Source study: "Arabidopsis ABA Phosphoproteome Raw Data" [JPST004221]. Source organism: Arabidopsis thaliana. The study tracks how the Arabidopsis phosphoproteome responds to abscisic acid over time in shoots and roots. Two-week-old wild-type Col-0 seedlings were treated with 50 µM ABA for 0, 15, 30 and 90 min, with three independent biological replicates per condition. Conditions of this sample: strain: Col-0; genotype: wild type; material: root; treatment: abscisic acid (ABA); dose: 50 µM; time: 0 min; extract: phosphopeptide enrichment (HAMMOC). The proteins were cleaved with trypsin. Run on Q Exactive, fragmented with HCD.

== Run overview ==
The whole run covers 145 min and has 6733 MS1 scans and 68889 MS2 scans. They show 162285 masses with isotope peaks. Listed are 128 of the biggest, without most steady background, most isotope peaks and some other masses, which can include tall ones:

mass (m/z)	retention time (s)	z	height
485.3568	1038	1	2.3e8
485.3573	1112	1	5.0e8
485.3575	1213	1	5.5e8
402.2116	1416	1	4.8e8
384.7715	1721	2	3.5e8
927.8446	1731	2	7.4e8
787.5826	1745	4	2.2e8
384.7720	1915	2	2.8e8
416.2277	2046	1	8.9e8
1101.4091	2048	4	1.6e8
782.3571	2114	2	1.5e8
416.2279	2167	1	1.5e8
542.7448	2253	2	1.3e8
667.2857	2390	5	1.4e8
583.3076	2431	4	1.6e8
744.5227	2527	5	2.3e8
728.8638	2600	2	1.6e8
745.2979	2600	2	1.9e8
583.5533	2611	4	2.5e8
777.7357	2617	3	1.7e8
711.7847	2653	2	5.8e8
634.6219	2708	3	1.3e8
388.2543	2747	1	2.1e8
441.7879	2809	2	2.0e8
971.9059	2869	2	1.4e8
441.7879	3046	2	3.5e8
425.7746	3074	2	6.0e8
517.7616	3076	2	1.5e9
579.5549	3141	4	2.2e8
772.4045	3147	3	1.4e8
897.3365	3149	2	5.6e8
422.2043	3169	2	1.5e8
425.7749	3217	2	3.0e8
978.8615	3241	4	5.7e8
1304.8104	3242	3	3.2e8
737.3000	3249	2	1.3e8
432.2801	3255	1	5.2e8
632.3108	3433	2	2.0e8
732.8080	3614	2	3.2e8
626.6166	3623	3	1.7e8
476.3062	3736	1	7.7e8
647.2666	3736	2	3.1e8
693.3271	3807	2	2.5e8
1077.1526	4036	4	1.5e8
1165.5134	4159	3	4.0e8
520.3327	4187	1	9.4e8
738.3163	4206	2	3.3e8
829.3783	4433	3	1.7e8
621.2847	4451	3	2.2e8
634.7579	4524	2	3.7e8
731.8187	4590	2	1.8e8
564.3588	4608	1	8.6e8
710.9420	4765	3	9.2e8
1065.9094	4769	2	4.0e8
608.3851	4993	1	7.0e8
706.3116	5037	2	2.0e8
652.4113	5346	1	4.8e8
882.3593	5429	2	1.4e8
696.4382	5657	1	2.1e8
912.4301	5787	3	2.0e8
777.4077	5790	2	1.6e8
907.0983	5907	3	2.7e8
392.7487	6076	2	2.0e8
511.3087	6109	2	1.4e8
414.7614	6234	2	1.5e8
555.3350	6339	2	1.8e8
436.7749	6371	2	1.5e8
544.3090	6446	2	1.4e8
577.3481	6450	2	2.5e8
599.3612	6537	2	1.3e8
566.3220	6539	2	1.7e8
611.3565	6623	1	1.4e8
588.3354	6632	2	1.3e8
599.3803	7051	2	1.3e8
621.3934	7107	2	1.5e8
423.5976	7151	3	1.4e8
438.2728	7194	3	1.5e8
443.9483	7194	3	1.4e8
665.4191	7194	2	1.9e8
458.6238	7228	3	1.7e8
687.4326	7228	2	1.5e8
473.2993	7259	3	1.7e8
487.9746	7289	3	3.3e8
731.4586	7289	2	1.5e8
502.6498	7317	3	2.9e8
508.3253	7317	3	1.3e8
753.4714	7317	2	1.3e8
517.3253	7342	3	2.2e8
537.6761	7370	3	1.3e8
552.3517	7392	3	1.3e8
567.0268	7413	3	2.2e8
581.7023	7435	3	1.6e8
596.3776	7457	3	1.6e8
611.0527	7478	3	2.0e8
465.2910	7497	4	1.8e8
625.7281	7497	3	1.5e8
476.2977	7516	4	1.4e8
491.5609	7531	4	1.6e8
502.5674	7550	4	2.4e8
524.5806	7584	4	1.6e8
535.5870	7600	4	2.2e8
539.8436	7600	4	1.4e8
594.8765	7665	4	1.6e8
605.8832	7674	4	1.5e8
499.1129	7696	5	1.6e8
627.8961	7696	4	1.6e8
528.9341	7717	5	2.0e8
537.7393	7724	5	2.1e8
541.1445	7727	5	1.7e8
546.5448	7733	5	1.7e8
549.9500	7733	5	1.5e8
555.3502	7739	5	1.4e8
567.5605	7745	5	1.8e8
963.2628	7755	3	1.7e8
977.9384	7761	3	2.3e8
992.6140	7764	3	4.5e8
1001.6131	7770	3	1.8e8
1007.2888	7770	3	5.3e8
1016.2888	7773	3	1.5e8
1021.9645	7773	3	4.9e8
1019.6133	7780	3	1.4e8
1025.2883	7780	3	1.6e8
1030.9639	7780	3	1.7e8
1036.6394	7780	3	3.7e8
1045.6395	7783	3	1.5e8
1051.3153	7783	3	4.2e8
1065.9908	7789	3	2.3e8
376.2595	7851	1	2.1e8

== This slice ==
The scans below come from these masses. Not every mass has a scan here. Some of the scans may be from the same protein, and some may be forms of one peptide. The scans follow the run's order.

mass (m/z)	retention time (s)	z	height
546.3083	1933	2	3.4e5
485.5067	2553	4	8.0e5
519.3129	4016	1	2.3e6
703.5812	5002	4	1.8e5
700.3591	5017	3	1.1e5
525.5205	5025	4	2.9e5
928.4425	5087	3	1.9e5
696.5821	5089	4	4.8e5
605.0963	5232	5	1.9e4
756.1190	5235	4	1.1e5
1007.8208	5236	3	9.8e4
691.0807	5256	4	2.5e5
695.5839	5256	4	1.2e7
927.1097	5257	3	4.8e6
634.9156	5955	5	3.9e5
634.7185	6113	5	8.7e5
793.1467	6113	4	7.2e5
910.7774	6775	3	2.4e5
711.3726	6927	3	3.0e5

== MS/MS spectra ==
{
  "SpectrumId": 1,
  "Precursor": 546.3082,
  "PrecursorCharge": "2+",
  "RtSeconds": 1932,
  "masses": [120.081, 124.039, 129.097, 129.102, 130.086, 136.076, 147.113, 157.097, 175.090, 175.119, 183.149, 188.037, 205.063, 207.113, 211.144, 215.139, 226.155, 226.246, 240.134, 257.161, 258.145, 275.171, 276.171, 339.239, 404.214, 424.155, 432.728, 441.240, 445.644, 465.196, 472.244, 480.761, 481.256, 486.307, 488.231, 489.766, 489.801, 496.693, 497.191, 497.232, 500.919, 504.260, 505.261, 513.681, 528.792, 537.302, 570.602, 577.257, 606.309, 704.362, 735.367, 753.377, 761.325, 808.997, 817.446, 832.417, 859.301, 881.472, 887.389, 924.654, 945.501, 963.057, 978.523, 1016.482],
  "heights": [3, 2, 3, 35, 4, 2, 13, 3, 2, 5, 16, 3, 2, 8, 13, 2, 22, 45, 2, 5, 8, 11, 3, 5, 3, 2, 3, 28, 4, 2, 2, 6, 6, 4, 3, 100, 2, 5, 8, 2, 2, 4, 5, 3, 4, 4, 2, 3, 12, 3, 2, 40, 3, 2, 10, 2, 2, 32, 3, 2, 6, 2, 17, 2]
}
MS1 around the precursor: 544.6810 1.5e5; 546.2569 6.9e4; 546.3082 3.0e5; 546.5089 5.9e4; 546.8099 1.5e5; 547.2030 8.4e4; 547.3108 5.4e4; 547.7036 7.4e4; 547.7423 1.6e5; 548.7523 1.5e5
Peptide call: LPKFTTEQK
P(correct): 99%
Source protein: Beta-glucosidase 23 (BGLU23, Q9SR37)
Fragment matches:
m/z 489.766: y8(2+)
m/z 753.377: y6
m/z 129.102: y1-H2O
m/z 881.472: y7
m/z 441.240: y7(2+)
m/z 226.155: PK internal
m/z 978.523: y8
m/z 183.149: a2
m/z 211.144: b2
m/z 147.113: y1
m/z 606.309: y5
m/z 275.171: y2
m/z 817.446: b7
m/z 258.145: y2-NH3
m/z 481.256: y8-NH3(2+)
m/z 945.501: b8
m/z 480.761: y8-H2O(2+)
m/z 339.239: b3
m/z 505.261: y4
m/z 257.161: y2-H2O
m/z 537.302: p-H2O(2+)
m/z 486.307: b4
m/z 130.086: y1-NH3
m/z 704.362: PKFTTE internal
m/z 120.081: imm(F)
m/z 488.231: y4-NH3
m/z 432.728: y7-NH3(2+)
m/z 276.171: KF internal
m/z 404.214: y3
m/z 735.367: y6-H2O

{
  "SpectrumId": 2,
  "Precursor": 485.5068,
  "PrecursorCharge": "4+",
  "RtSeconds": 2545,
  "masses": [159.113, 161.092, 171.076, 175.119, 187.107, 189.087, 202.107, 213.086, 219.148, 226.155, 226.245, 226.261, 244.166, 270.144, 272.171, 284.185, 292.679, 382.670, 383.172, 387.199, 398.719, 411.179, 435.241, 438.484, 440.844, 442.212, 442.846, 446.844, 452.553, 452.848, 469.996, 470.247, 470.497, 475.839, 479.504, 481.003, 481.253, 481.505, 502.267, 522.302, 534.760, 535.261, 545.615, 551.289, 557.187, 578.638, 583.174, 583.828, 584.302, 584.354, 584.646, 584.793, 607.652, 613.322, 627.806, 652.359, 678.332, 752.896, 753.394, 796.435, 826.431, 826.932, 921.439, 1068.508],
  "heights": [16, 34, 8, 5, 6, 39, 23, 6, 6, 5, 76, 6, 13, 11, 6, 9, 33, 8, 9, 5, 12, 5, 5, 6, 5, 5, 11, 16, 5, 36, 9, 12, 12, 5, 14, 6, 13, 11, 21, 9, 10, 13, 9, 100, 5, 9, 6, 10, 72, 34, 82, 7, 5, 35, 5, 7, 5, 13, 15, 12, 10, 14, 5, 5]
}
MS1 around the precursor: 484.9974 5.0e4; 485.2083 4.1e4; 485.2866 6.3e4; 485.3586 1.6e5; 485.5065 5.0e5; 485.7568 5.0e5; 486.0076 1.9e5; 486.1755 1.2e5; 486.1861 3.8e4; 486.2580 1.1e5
Peptide call: TSVFSNHLEKPDPSKPR
P(correct): 99%
Source protein: Beta-glucosidase 23 (BGLU23, Q9SR37)
Fragment matches:
m/z 551.289: y14(3+)
m/z 189.087: b2
m/z 613.322: y16(3+)
m/z 161.092: a2
m/z 584.354: y5
m/z 292.679: y5(2+)
m/z 502.267: y13(3+)
m/z 159.113: SV-CO internal
m/z 753.394: y13(2+) iso1
m/z 826.932: y14(2+) iso1
m/z 481.253: p-NH3(4+)
m/z 752.896: y13(2+)
m/z 398.719: y7(2+)
m/z 796.435: y7
m/z 481.505: p-NH3(4+) iso1
m/z 270.144: b3-H2O
m/z 826.431: y14(2+)
m/z 583.828: y10(2+)
m/z 171.076: b2-H2O
m/z 652.359: y11(2+)
m/z 438.484: y15(4+)
m/z 481.003: p-H2O(4+)
m/z 272.171: y2
m/z 187.107: SV internal
m/z 213.086: PD internal
m/z 435.241: y11(3+)
m/z 678.332: b12(2+)
m/z 175.119: y1
m/z 226.155: KP internal
m/z 452.553: b12(3+)

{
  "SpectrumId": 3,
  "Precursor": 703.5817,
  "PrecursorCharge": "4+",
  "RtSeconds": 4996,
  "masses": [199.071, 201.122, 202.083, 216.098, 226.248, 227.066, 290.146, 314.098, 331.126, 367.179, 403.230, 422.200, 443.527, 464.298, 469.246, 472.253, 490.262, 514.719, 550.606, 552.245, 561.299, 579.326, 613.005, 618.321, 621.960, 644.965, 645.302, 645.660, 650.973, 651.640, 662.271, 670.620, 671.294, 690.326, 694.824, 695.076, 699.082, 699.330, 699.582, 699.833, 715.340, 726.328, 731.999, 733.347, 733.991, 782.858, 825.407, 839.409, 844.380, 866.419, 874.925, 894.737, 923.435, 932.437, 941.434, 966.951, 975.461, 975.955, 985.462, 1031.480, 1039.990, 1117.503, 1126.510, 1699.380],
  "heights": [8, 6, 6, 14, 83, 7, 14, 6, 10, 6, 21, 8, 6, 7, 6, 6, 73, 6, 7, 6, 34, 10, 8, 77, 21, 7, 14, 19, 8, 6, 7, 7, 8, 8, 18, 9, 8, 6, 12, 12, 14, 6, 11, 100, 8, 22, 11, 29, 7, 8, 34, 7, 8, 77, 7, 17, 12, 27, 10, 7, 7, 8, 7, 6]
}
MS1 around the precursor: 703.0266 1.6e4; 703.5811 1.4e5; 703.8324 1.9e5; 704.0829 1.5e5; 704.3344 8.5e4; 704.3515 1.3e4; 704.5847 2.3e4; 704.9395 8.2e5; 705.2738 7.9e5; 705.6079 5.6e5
Peptide call: IGIAHSPAW[Dioxidation]FEAHDLADSQDGASIDR
P(correct): 35%
Source protein: Beta-glucosidase 23 (BGLU23, Q9SR37), if the peptide is right
Fragment matches:
m/z 733.347: y7
m/z 618.321: y6
m/z 932.437: b17(2+)
m/z 490.262: y4
m/z 874.925: b16(2+)
m/z 561.299: y5
m/z 839.409: b15(2+)
m/z 975.955: b18(2+)
m/z 782.858: b14(2+)
m/z 621.960: b17(3+)
m/z 403.230: y3
m/z 966.951: b18-H2O(2+)
m/z 290.146: y2
m/z 715.340: y7-H2O
m/z 216.098: SQ internal
m/z 699.582: p-NH3(4+) iso1
m/z 699.833: p-NH3(4+) iso2
m/z 731.999: b20(3+)
m/z 331.126: DSQ internal
m/z 579.326: b6
m/z 650.973: b18(3+)
m/z 1117.503: b21-NH3(2+)
m/z 422.200: y8-H2O(2+)
m/z 699.082: p-H2O(4+)
m/z 923.435: b17-H2O(2+)
m/z 844.380: y8-NH3
m/z 1039.990: b19(2+)
m/z 699.330: p-NH3(4+)
m/z 472.253: y4-H2O
m/z 367.179: y7(2+)
m/z 201.122: SI internal

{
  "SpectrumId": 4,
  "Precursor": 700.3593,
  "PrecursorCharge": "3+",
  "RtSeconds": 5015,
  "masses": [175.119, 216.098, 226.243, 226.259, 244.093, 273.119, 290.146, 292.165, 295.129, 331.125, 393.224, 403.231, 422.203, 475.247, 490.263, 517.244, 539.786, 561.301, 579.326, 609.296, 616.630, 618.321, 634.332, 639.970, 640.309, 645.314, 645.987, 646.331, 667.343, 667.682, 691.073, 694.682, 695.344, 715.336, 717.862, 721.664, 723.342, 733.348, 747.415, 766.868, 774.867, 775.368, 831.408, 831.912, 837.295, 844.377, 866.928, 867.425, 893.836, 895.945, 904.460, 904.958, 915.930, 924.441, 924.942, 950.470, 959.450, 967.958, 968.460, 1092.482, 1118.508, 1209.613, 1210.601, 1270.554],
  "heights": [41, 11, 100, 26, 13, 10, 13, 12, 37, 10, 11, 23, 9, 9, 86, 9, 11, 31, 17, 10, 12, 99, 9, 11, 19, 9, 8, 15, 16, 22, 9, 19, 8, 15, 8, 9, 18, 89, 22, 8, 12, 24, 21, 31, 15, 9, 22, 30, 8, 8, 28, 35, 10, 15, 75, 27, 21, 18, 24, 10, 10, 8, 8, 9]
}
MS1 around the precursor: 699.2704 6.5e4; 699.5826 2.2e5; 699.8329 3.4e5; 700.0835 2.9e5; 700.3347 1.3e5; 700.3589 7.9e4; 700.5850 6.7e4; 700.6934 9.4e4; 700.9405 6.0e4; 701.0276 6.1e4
Peptide call: YKEDIQLMKNLNTDAFR
P(correct): 99%
Source protein: Beta-glucosidase 23 (BGLU23, Q9SR37) (or a close relative)
Fragment matches:
m/z 175.119: y1
m/z 904.958: y15(2+) iso1
m/z 904.460: y15(2+)
m/z 950.470: y8
m/z 694.682: p-NH3(3+)
m/z 723.342: y6
m/z 292.165: b2
m/z 393.224: y3
m/z 539.786: y9(2+)
m/z 609.296: y5
m/z 895.945: y15-NH3(2+)
m/z 1209.613: y10

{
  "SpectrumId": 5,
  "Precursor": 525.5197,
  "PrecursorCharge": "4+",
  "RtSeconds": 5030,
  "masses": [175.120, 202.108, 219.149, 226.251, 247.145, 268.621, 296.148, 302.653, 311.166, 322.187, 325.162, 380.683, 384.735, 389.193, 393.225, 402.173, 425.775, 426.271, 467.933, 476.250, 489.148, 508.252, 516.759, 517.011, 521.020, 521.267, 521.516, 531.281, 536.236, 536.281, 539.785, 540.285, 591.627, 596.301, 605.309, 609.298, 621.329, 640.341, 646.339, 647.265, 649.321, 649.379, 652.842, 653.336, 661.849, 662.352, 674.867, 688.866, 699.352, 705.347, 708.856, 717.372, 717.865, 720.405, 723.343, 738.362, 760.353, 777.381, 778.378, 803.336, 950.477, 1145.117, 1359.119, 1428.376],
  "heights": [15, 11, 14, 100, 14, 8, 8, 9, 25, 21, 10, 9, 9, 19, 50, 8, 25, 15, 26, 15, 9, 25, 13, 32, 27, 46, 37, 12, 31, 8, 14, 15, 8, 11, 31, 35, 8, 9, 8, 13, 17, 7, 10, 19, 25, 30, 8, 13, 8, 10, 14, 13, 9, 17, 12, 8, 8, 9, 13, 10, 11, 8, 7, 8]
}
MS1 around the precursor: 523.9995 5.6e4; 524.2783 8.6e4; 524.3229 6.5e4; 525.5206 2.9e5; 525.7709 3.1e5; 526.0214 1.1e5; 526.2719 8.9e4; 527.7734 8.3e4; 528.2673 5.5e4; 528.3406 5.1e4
Same neutral mass as scan 4, at another charge and at about the same time. The peaks in common include scan 4's y1, y3, y5, y6, y8 and y9(2+).
Peptide call: YKEDIQLMKNLNTDAFR
P(correct): 99%
Source protein: Beta-glucosidase 23 (BGLU23, Q9SR37) (or a close relative)
Fragment matches:
m/z 393.225: y3
m/z 521.267: p-NH3(4+)
m/z 521.516: p-NH3(4+) iso1
m/z 609.298: y5
m/z 605.309: y10(2+)
m/z 536.236: b4
m/z 662.352: y11(2+) iso1
m/z 521.020: p-H2O(4+)
m/z 661.849: y11(2+)
m/z 508.252: y4
m/z 322.187: y2
m/z 653.336: y11-NH3(2+)
m/z 389.193: b6(2+)
m/z 649.321: b5
m/z 175.120: y1
m/z 540.285: y9(2+) iso1
m/z 539.785: y9(2+)
m/z 688.866: b11(2+)
m/z 717.372: y12-NH3(2+)
m/z 723.343: y6
m/z 531.281: b13(3+)
m/z 596.301: y10-H2O(2+)
m/z 950.477: y8
m/z 325.162: b5(2+)
m/z 652.842: y11-H2O(2+)
m/z 380.683: b6-NH3(2+)
m/z 777.381: b6
m/z 296.148: y5-H2O(2+)
m/z 268.621: b4(2+)
m/z 621.329: a5
m/z 760.353: b6-NH3

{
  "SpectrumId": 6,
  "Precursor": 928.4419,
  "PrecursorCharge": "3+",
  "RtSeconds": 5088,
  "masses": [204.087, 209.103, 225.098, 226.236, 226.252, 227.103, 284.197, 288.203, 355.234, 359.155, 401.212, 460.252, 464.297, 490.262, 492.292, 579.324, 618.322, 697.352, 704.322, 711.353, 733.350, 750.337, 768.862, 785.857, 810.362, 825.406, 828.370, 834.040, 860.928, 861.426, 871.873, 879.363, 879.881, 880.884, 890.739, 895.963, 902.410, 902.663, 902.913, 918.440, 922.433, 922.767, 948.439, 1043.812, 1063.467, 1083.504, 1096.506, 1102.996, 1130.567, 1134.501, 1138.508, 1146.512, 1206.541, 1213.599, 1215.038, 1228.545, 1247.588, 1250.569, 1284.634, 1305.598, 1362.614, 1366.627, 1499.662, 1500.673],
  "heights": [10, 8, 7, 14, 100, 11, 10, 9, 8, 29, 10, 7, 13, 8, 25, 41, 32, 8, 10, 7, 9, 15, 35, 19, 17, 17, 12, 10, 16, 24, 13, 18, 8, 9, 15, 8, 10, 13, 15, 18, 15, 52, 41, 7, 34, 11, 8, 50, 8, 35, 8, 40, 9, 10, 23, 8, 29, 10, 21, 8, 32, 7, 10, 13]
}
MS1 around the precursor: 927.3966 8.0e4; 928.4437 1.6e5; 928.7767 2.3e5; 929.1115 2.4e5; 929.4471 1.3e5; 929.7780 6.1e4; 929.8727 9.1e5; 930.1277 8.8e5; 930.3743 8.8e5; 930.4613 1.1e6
Peptide call: IGIAHSPAW[Trp->Kynurenin]FEAHDLADSQDGASIDR
P(correct): 85%
Source protein: Beta-glucosidase 23 (BGLU23, Q9SR37)
Fragment matches:
m/z 922.767: p-NH3(3+)
m/z 1102.996: y20(2+)
m/z 579.324: b6
m/z 948.439: y9
m/z 1146.512: y21(2+)
m/z 768.862: b14(2+)
m/z 1134.501: y11
m/z 1063.467: y10
m/z 1362.614: y13
m/z 618.322: y6
m/z 1247.588: y12
m/z 492.292: b5
m/z 861.426: b16(2+) iso1
m/z 1215.038: y22(2+)
m/z 1284.634: b12
m/z 785.857: y15(2+)
m/z 918.440: b17(2+)
m/z 825.406: b15(2+)
m/z 860.928: b16(2+)
m/z 922.433: p-H2O(3+)
m/z 750.337: y14(2+)
m/z 890.739: y25(3+)
m/z 1500.673: y14 iso1
m/z 464.297: a5
m/z 1083.504: b20(2+)
m/z 1250.569: y23(2+)
m/z 284.197: b3
m/z 1213.599: b11
m/z 1499.662: y14
m/z 834.040: y23(3+)
m/z 1206.541: y22-NH3(2+)
m/z 733.350: y7
m/z 490.262: y4
m/z 209.103: AH internal
m/z 355.234: b4
m/z 711.353: b13(2+)
m/z 225.098: HS internal

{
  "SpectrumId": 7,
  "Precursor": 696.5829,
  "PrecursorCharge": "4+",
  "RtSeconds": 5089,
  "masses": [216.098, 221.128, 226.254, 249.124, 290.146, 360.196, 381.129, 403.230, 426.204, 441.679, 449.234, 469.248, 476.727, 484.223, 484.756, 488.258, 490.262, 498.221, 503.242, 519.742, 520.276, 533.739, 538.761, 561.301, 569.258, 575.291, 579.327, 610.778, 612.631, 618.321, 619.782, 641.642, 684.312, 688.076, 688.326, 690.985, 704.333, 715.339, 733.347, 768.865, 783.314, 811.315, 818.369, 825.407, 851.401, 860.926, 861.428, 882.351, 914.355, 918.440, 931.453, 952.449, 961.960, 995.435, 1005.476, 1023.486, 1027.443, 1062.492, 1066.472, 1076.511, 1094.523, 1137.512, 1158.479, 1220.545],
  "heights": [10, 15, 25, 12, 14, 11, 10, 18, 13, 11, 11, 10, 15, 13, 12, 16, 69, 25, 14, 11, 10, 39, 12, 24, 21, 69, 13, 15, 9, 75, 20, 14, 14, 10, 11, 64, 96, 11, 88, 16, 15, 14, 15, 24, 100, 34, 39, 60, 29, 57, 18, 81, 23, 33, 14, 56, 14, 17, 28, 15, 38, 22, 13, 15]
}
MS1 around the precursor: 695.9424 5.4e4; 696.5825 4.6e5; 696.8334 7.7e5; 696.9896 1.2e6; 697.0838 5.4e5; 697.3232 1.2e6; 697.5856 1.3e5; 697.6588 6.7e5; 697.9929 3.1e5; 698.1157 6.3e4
The same neutral mass as scan 6, at another charge and at about the same time. The peaks in common include that scan's b6, b14(2+), b15(2+), b16(2+), b17(2+), y4, y6 and y7.
Peptide call: IGIAHSPAW[Trp->Kynurenin]FEAHDLADSQDGASIDR
P(correct): 85%
Source protein: Beta-glucosidase 23 (BGLU23, Q9SR37)
Fragment matches:
m/z 733.347: y7
m/z 618.321: y6
m/z 490.262: y4
m/z 918.440: b17(2+)
m/z 861.428: b16(2+) iso1
m/z 860.926: b16(2+)
m/z 561.301: y5
m/z 825.407: b15(2+)
m/z 961.960: b18(2+)
m/z 1137.512: y21-H2O(2+)
m/z 403.230: y3
m/z 768.865: b14(2+)
m/z 290.146: y2
m/z 641.642: b18(3+)
m/z 579.327: b6
m/z 715.339: y7-H2O
m/z 469.248: b9(2+)
m/z 216.098: GAS internal
m/z 612.631: b17(3+)

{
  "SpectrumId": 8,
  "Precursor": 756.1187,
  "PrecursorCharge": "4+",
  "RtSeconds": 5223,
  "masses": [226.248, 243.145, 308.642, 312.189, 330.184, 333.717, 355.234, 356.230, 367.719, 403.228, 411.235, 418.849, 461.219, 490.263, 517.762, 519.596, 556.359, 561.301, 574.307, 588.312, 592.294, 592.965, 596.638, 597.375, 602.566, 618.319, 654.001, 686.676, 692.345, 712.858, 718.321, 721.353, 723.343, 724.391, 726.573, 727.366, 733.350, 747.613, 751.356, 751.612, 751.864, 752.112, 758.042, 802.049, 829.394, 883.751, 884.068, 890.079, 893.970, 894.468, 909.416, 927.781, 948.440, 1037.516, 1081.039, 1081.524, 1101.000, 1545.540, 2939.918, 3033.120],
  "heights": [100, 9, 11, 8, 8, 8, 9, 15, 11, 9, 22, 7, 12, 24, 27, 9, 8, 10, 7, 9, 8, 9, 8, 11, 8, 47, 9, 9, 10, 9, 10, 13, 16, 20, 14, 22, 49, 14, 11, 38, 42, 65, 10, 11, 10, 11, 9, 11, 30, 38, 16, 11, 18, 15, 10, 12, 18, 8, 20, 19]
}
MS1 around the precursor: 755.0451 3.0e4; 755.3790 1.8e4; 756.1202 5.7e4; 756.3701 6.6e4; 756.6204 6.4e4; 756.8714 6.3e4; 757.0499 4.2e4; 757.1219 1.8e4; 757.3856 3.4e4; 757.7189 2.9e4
Compared with scan 6, the neutral mass is about 238.14 Da heavier. The peaks in common include scan 6's y4, y6, y7 and y9. Moved by the same mass, divided by the ion's charge: scan 6's b17(2+) to 1037.516 (b20(2+) here).
Peptide call: GGKIGIAHSPAWFEAHDLADSQDGASIDR
P(correct): 99%
Source protein: Beta-glucosidase 23 (BGLU23, Q9SR37)
Fragment matches:
m/z 752.112: p-NH3(4+) iso1
m/z 733.350: y7
m/z 618.319: y6
m/z 751.864: p-NH3(4+)
m/z 751.612: p-H2O(4+)
m/z 490.263: y4
m/z 411.235: b9(2+)
m/z 948.440: y9
m/z 1101.000: y20(2+)
m/z 356.230: b4
m/z 1037.516: b20(2+)
m/z 802.049: b23(3+)
m/z 367.719: b8(2+)
m/z 597.375: b7
m/z 1081.039: b21(2+)
m/z 561.301: y5
m/z 588.312: b12(2+)
m/z 355.234: IGIA internal
m/z 243.145: b3
m/z 403.228: y3
m/z 592.294: b17(3+)

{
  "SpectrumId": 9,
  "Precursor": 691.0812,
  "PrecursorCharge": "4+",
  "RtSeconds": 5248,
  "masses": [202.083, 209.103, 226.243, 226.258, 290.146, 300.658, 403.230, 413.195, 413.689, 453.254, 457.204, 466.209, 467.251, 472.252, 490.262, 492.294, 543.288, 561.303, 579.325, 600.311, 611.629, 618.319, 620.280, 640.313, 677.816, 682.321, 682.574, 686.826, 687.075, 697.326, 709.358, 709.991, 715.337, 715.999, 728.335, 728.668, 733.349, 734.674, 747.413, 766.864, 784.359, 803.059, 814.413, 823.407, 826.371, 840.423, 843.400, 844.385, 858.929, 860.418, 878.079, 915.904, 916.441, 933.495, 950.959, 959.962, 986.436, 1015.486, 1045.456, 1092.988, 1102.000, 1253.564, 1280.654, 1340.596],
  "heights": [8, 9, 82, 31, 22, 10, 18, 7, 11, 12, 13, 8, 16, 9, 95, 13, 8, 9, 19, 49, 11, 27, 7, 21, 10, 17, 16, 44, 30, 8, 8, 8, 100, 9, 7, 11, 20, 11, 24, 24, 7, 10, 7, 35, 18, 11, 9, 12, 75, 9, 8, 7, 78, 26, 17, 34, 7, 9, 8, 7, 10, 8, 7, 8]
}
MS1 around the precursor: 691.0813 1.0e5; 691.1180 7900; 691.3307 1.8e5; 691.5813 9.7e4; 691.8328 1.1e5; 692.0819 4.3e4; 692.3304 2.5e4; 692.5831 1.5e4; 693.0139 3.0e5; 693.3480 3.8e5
Peptide call: none found

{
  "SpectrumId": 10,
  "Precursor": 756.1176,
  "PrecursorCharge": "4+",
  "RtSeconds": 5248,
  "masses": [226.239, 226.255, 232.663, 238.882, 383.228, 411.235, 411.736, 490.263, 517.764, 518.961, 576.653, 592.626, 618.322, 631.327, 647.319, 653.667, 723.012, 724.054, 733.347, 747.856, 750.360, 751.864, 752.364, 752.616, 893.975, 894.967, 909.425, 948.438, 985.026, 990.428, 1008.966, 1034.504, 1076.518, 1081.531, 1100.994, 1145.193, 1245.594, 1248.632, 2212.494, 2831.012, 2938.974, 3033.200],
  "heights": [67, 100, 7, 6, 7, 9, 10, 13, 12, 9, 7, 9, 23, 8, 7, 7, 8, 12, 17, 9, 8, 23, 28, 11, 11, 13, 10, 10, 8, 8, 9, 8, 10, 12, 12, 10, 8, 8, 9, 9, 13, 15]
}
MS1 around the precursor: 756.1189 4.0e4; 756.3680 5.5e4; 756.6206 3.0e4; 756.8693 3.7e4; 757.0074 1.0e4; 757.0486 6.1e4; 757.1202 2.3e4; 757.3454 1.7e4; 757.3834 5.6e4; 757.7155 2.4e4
The same precursor as scan 8 and at about the same time. Shared peaks include that scan's b9(2+), y4, y6, y7, y9 and y20(2+).
Peptide call: GGKIGIAHSPAWFEAHDLADSQDGASIDR
P(correct): 60%
Source protein: Beta-glucosidase 23 (BGLU23, Q9SR37), if the peptide is right
Fragment matches:
m/z 618.322: y6
m/z 751.864: p-NH3(4+)
m/z 733.347: y7
m/z 490.263: y4
m/z 1100.994: y20(2+)
m/z 948.438: y9
m/z 411.235: b9(2+)
m/z 653.667: b19(3+)

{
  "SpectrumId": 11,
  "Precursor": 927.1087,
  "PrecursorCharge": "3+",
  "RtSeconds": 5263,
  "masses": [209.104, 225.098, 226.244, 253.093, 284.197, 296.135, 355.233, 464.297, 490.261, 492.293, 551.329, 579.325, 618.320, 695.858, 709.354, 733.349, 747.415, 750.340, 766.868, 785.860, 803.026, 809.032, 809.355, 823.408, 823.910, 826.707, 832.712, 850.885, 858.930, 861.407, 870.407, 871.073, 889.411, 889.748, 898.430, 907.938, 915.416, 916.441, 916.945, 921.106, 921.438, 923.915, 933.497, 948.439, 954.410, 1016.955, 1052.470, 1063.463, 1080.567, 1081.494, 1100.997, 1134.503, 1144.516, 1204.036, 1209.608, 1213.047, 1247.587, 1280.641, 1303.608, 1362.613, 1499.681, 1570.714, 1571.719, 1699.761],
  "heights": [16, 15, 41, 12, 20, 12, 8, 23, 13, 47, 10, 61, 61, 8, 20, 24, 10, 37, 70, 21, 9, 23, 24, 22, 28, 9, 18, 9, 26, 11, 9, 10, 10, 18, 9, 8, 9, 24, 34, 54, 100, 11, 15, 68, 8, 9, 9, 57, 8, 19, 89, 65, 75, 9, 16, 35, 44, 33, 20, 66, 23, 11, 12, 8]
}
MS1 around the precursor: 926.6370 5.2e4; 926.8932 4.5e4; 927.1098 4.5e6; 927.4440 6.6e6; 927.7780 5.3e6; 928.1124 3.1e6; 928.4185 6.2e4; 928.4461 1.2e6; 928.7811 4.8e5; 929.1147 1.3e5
Compared with scan 7, the neutral mass is about 4.00 Da lighter. Shared peaks include scan 7's b6, y4, y6 and y7. Moved by the same mass, divided by the ion's charge: that scan's b14(2+) to 766.868, b15(2+) to 823.408, b16(2+) to 858.930, b17(2+) to 916.441.
Peptide call: IGIAHSPAWFEAHDLADSQDGASIDR
P(correct): 99%
Source protein: Beta-glucosidase 23 (BGLU23, Q9SR37)
Fragment matches:
m/z 921.438: p-NH3(3+)
m/z 1100.997: y20(2+)
m/z 1144.516: y21(2+)
m/z 766.868: b14(2+)
m/z 948.439: y9
m/z 1362.613: y13
m/z 1134.503: y11
m/z 579.325: b6
m/z 618.320: y6
m/z 1063.463: y10
m/z 921.106: p-H2O(3+)
m/z 492.293: b5
m/z 1247.587: y12
m/z 750.340: y14(2+)
m/z 1213.047: y22(2+)
m/z 916.945: b17(2+) iso1
m/z 1280.641: b12
m/z 823.910: b15(2+) iso1
m/z 858.930: b16(2+)
m/z 733.349: y7
m/z 916.441: b17(2+)
m/z 1499.681: y14
m/z 464.297: a5
m/z 823.408: b15(2+)
m/z 785.860: y15(2+)
m/z 709.354: b13(2+)
m/z 284.197: b3
m/z 1081.494: b20(2+)
m/z 889.748: y25(3+) iso1
m/z 832.712: y23(3+)
m/z 209.104: AH internal
m/z 1209.608: b11
m/z 933.497: b9
m/z 225.098: HS internal
m/z 490.261: y4
m/z 253.093: HD internal
m/z 296.135: AHS internal
m/z 1571.719: y15 iso1
m/z 861.407: y8
m/z 923.915: y17(2+)
m/z 1570.714: y15
m/z 551.329: a6
m/z 747.415: b8
m/z 889.411: y25(3+)
m/z 1016.955: y18(2+)
m/z 1052.470: y19(2+)
m/z 1204.036: y22-H2O(2+)
m/z 870.407: y24(3+)
m/z 1080.567: b10
m/z 355.233: b4
m/z 1699.761: y16

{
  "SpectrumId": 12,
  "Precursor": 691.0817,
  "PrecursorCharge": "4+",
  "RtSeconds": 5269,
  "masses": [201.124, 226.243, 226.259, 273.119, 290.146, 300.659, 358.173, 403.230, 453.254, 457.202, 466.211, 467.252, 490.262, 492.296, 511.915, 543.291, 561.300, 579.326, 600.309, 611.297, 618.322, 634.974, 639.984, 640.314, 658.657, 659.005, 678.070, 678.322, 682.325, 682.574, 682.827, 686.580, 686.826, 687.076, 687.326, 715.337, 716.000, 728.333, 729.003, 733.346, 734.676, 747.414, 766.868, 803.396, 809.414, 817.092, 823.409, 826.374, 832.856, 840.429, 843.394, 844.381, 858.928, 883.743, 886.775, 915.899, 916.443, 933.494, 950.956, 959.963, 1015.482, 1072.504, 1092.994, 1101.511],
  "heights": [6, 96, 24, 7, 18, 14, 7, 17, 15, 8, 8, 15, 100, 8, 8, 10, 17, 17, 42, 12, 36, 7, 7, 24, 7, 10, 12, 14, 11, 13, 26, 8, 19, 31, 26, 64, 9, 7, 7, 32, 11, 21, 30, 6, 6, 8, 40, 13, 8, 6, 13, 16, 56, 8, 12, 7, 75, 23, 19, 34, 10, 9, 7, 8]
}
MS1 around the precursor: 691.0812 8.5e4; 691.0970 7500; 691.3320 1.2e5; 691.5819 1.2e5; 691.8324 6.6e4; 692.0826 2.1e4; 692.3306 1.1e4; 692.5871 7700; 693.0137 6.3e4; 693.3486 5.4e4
Against scan 11, this peptide measures about 18.01 Da lighter. The peaks in common include that scan's b8, b9, b14(2+), b15(2+), b16(2+), b17(2+), y4 and y6. Shifted by that mass, divided by the ion's charge: scan 11's b20(2+) to 1072.504, y7 to 715.337, y8 to 843.394.
Peptide call: IGIAHSPAWFEAHDLADSQD[Dehydrated]GASIDR
P(correct): 55%
Not ruled out: IGIAHSPAWFEAHDLADS[Dehydrated]QDGASIDR (prob. 30%)
The site of the modification is ambiguous.
Source protein: Beta-glucosidase 23 (BGLU23, Q9SR37)
Fragment matches for the first candidate:
m/z 490.262: y4
m/z 916.443: b17(2+)
m/z 715.337: y7
m/z 858.928: b16(2+)
m/z 600.309: y6-H2O
m/z 823.409: b15(2+)
m/z 618.322: y6
m/z 959.963: b18(2+)
m/z 687.076: p-NH3(4+) iso1
m/z 766.868: b14(2+)
m/z 687.326: p-NH3(4+) iso2
m/z 640.314: b18(3+)
m/z 933.494: b9
m/z 747.414: b8
m/z 686.826: p-NH3(4+)
m/z 950.956: b18-H2O(2+)
m/z 290.146: y2
m/z 403.230: y3
m/z 579.326: b6
m/z 561.300: y5
m/z 467.252: b9(2+)
m/z 300.659: y6-H2O(2+)
m/z 826.374: y8-NH3
m/z 843.394: y8
m/z 611.297: b17(3+)
m/z 1015.482: b19-NH3(2+)
m/z 543.291: y5-H2O
m/z 1072.504: b20(2+)
m/z 492.296: b5
m/z 832.856: y16-NH3(2+)
m/z 686.580: p-H2O(4+)
m/z 457.202: y9-NH3(2+)
m/z 273.119: y2-NH3
m/z 358.173: y7(2+)
m/z 728.333: y20(3+)
m/z 201.124: SI internal

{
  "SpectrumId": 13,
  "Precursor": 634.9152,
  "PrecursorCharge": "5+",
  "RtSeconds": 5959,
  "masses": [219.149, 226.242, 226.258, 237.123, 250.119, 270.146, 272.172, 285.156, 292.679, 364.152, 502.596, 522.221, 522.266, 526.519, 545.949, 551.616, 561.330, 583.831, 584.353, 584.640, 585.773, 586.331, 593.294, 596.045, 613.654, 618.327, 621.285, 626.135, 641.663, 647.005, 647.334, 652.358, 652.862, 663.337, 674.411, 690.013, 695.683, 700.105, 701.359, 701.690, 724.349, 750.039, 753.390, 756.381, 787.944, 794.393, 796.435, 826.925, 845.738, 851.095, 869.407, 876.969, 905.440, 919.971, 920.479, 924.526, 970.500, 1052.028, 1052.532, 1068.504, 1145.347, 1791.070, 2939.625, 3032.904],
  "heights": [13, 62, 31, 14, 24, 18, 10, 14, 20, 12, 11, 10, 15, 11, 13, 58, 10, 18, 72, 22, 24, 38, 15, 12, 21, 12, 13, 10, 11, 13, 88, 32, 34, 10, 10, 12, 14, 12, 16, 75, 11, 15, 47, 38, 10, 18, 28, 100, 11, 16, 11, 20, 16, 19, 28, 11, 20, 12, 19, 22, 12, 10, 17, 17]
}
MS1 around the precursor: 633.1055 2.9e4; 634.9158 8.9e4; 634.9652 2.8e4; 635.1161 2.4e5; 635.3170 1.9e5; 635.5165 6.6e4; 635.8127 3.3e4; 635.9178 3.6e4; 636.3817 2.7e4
Relative to scan 2, this peptide measures about 1231.54 Da heavier. Shared peaks include that scan's y2, y5, y5(2+), y7, y10(2+) and y11(2+).
Peptide call: ASTDFVGLNYYTSVFSN[Deamidated]HLEKPDPSKPR
P(correct): 95%
Source protein: Beta-glucosidase 23 (BGLU23, Q9SR37)
Fragment matches:
m/z 826.925: y14(2+)
m/z 647.334: y17(3+)
m/z 701.690: y18(3+)
m/z 584.353: y5
m/z 551.616: y14(3+)
m/z 753.390: y13(2+)
m/z 652.862: y11(2+) iso1
m/z 652.358: y11(2+)
m/z 796.435: y7
m/z 920.479: y16(2+) iso1
m/z 584.640: y15(3+)
m/z 1068.504: b10
m/z 613.654: y16(3+)
m/z 970.500: y17(2+)
m/z 292.679: y5(2+)
m/z 1052.532: y18(2+) iso1
m/z 919.971: y16(2+)
m/z 583.831: y10(2+)
m/z 905.440: b9
m/z 701.359: y12-NH3(2+)
m/z 593.294: a6
m/z 285.156: GLN internal
m/z 621.285: b6
m/z 364.152: TDF internal
m/z 1052.028: y18(2+)
m/z 502.596: y13(3+)
m/z 924.526: y8
m/z 272.172: y2
m/z 522.221: b5

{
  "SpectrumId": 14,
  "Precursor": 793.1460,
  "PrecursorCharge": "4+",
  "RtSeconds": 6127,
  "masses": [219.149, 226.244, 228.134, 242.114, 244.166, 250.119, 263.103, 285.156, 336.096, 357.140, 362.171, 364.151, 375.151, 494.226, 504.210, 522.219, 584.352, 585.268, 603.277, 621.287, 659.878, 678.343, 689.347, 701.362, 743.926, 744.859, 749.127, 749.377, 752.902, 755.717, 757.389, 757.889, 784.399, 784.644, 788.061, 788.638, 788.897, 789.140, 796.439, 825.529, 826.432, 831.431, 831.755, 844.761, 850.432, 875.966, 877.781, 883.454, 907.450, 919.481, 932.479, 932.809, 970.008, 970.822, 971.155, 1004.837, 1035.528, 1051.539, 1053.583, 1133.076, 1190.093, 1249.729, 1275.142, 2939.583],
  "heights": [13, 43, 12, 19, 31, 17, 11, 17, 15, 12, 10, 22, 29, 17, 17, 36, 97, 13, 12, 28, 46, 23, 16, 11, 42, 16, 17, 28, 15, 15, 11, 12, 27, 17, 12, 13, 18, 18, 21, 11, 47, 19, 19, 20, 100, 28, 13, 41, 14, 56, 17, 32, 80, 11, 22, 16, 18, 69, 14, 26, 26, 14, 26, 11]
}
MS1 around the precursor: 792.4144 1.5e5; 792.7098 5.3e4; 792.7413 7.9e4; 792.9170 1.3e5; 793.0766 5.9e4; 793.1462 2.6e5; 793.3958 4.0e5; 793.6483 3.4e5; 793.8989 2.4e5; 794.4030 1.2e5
Against scan 13, the neutral mass is about 0.98 Da lighter. Recurring here: scan 13's b5, b6, y5 and y7. Moved by the same mass, divided by the ion's charge: scan 13's y13(2+) to 752.902, y14(2+) to 826.432, y16(2+) to 919.481, y17(2+) to 970.008, y18(2+) to 1051.539.
Peptide call: ASTDFVGLNYYTSVFSNHLEKPDPSKPR
P(correct): 99%
Source protein: Beta-glucosidase 23 (BGLU23, Q9SR37)
Fragment matches:
m/z 850.432: y22(3+)
m/z 584.352: y5
m/z 970.008: y17(2+)
m/z 1051.539: y18(2+)
m/z 919.481: y16(2+)
m/z 826.432: y14(2+)
m/z 883.454: y23(3+)
m/z 522.219: b5
m/z 932.809: y24(3+) iso1
m/z 375.151: b4
m/z 621.287: b6
m/z 875.966: y15(2+)
m/z 1133.076: y19(2+)
m/z 1190.093: y20(2+)
m/z 1275.142: y22(2+)
m/z 971.155: y25(3+) iso1
m/z 364.151: TDF internal
m/z 796.439: y7
m/z 242.114: b3-H2O
m/z 831.431: y21(3+)
m/z 788.897: p-NH3(4+)
m/z 285.156: GLN internal
m/z 494.226: a5
m/z 932.479: y24(3+)
m/z 504.210: b5-H2O
m/z 752.902: y13(2+)
m/z 755.717: y19(3+)
m/z 788.638: p-H2O(4+)
m/z 357.140: b4-H2O
m/z 603.277: b6-H2O
m/z 228.134: LN internal
m/z 701.362: y18(3+)
m/z 263.103: DF internal
m/z 970.822: y25(3+)
m/z 362.171: DFV internal

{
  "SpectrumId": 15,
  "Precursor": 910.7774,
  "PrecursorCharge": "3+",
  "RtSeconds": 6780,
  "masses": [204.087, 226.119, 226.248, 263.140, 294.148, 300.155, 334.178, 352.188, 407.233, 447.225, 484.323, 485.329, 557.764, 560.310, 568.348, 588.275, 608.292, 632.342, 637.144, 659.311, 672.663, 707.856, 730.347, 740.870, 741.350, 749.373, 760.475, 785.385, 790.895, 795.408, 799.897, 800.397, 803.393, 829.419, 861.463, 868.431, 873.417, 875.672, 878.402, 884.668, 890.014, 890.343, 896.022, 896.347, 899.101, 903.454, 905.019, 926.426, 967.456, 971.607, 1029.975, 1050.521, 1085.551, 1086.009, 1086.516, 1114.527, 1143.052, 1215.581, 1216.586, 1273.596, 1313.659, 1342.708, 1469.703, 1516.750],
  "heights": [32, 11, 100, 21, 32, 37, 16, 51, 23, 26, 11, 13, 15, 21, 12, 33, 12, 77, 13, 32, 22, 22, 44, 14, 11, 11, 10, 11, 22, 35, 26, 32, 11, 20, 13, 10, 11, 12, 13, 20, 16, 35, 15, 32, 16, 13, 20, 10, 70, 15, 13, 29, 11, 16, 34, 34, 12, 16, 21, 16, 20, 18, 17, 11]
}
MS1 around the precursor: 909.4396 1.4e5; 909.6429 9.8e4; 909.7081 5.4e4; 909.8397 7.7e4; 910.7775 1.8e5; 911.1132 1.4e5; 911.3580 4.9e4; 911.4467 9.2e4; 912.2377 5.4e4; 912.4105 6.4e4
Peptide call: ALDFILGW[Dioxidation]HLDTTTFGDYPQIM[Oxidation]K
P(correct): 85%
Source protein: Beta-glucosidase 23 (BGLU23, Q9SR37)
Fragment matches:
m/z 632.342: y5
m/z 967.456: y8
m/z 300.155: b3
m/z 795.408: y6
m/z 1114.527: y9
m/z 1086.516: y18(2+) iso1
m/z 800.397: b14-H2O(2+) iso1
m/z 294.148: y2
m/z 1050.521: y9-CH4SO
m/z 447.225: b4
m/z 799.897: b14-H2O(2+)
m/z 407.233: y3
m/z 707.856: b12(2+)
m/z 560.310: b5
m/z 1216.586: y10 iso1
m/z 1313.659: b11
m/z 1086.009: y18(2+)
m/z 1273.596: y21(2+)
m/z 1215.581: y10
m/z 557.764: y9(2+)
m/z 903.454: y8-CH4SO
m/z 608.292: y10(2+)
m/z 568.348: y5-CH4SO
m/z 749.373: b13-H2O(2+)
m/z 1085.551: b9

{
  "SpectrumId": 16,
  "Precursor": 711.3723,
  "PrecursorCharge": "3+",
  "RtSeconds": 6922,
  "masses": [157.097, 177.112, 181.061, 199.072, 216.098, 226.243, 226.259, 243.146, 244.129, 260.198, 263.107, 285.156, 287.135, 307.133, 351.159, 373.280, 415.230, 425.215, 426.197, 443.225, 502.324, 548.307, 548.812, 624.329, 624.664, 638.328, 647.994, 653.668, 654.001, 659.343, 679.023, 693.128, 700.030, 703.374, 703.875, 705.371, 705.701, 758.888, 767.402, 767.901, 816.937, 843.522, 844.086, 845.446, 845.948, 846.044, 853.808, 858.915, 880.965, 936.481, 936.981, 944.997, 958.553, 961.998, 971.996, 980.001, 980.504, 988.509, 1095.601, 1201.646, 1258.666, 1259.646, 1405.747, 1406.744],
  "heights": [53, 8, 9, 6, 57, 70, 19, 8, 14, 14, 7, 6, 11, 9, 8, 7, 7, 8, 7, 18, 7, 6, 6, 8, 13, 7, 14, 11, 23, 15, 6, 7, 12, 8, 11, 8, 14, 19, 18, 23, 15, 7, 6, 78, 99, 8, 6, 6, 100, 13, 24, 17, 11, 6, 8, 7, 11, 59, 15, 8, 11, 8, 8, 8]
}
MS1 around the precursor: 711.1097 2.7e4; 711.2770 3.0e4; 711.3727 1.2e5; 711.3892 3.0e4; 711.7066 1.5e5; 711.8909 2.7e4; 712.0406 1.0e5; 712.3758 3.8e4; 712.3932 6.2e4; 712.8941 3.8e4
Peptide call: GVSQAGVQFYHDLIDELIK
P(correct): 99%
Source protein: Beta-glucosidase 23 (BGLU23, Q9SR37)
Fragment matches:
m/z 880.965: y15(2+)
m/z 845.948: y14(2+) iso1
m/z 845.446: y14(2+)
m/z 988.509: y17(2+)
m/z 216.098: SQ internal
m/z 157.097: b2
m/z 936.981: y16-NH3(2+) iso1
m/z 767.901: y12(2+) iso1
m/z 758.888: y12-NH3(2+)
m/z 443.225: b5
m/z 767.402: y12(2+)
m/z 944.997: y16(2+)
m/z 659.343: y17(3+)
m/z 816.937: y13(2+)
m/z 1095.601: y9
m/z 705.701: p-NH3(3+)
m/z 244.129: b3
m/z 260.198: y2
m/z 936.481: y16-NH3(2+)
m/z 1258.666: y10
m/z 703.875: y11(2+) iso1
m/z 958.553: y8
m/z 980.504: y17-NH3(2+) iso1
m/z 287.135: SQA internal
m/z 703.374: y11(2+)
m/z 1406.744: y11 iso1
m/z 705.371: p-H2O(3+)
m/z 1405.747: y11
m/z 425.215: b5-H2O
m/z 502.324: y4
m/z 843.522: y7
m/z 980.001: y17-NH3(2+)
m/z 415.230: a5
m/z 373.280: y3
m/z 426.197: b5-NH3
m/z 548.812: y9(2+) iso1
m/z 548.307: y9(2+)
m/z 285.156: GVQ internal

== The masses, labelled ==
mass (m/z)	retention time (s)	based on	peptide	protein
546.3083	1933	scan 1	LPKFTTEQK	BGLU23
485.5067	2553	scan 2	TSVFSNHLEKPDPSKPR	BGLU23
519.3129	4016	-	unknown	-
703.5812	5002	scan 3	IGIAHSPAW[Dioxidation]FEAHDLADSQDGASIDR (only a guess)	BGLU23, if the peptide is right
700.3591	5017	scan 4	YKEDIQLMKNLNTDAFR	BGLU23 (or a close relative)
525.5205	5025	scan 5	YKEDIQLMKNLNTDAFR	BGLU23 (or a close relative)
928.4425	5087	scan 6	IGIAHSPAW[Trp->Kynurenin]FEAHDLADSQDGASIDR	BGLU23
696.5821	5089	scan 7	IGIAHSPAW[Trp->Kynurenin]FEAHDLADSQDGASIDR	BGLU23
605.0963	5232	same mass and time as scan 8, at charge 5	GGKIGIAHSPAWFEAHDLADSQDGASIDR	BGLU23
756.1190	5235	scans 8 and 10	GGKIGIAHSPAWFEAHDLADSQDGASIDR	BGLU23
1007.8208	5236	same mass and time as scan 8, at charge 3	GGKIGIAHSPAWFEAHDLADSQDGASIDR	BGLU23
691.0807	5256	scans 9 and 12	IGIAHSPAWFEAHDLADSQD[Dehydrated]GASIDR (site uncertain)	BGLU23
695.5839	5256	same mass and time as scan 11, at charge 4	IGIAHSPAWFEAHDLADSQDGASIDR	BGLU23
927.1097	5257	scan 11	IGIAHSPAWFEAHDLADSQDGASIDR	BGLU23
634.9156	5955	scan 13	ASTDFVGLNYYTSVFSN[Deamidated]HLEKPDPSKPR	BGLU23
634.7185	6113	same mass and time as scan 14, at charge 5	ASTDFVGLNYYTSVFSNHLEKPDPSKPR	BGLU23
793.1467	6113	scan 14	ASTDFVGLNYYTSVFSNHLEKPDPSKPR	BGLU23
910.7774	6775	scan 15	ALDFILGW[Dioxidation]HLDTTTFGDYPQIM[Oxidation]K	BGLU23
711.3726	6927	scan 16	GVSQAGVQFYHDLIDELIK	BGLU23

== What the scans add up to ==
- Scans 1, 2, 4, 5, 6, 7, 8, 11, 12, 13, 14, 15 and 16: 8 peptides of Beta-glucosidase 23 (BGLU23, Q9SR37). These scans cover residues 95-111, 128-146, 265-316, 323-331 and 336-363 of its 524 residues. 1 of the peptides could also come from a close relative. Scans 3 and 10 may belong here too.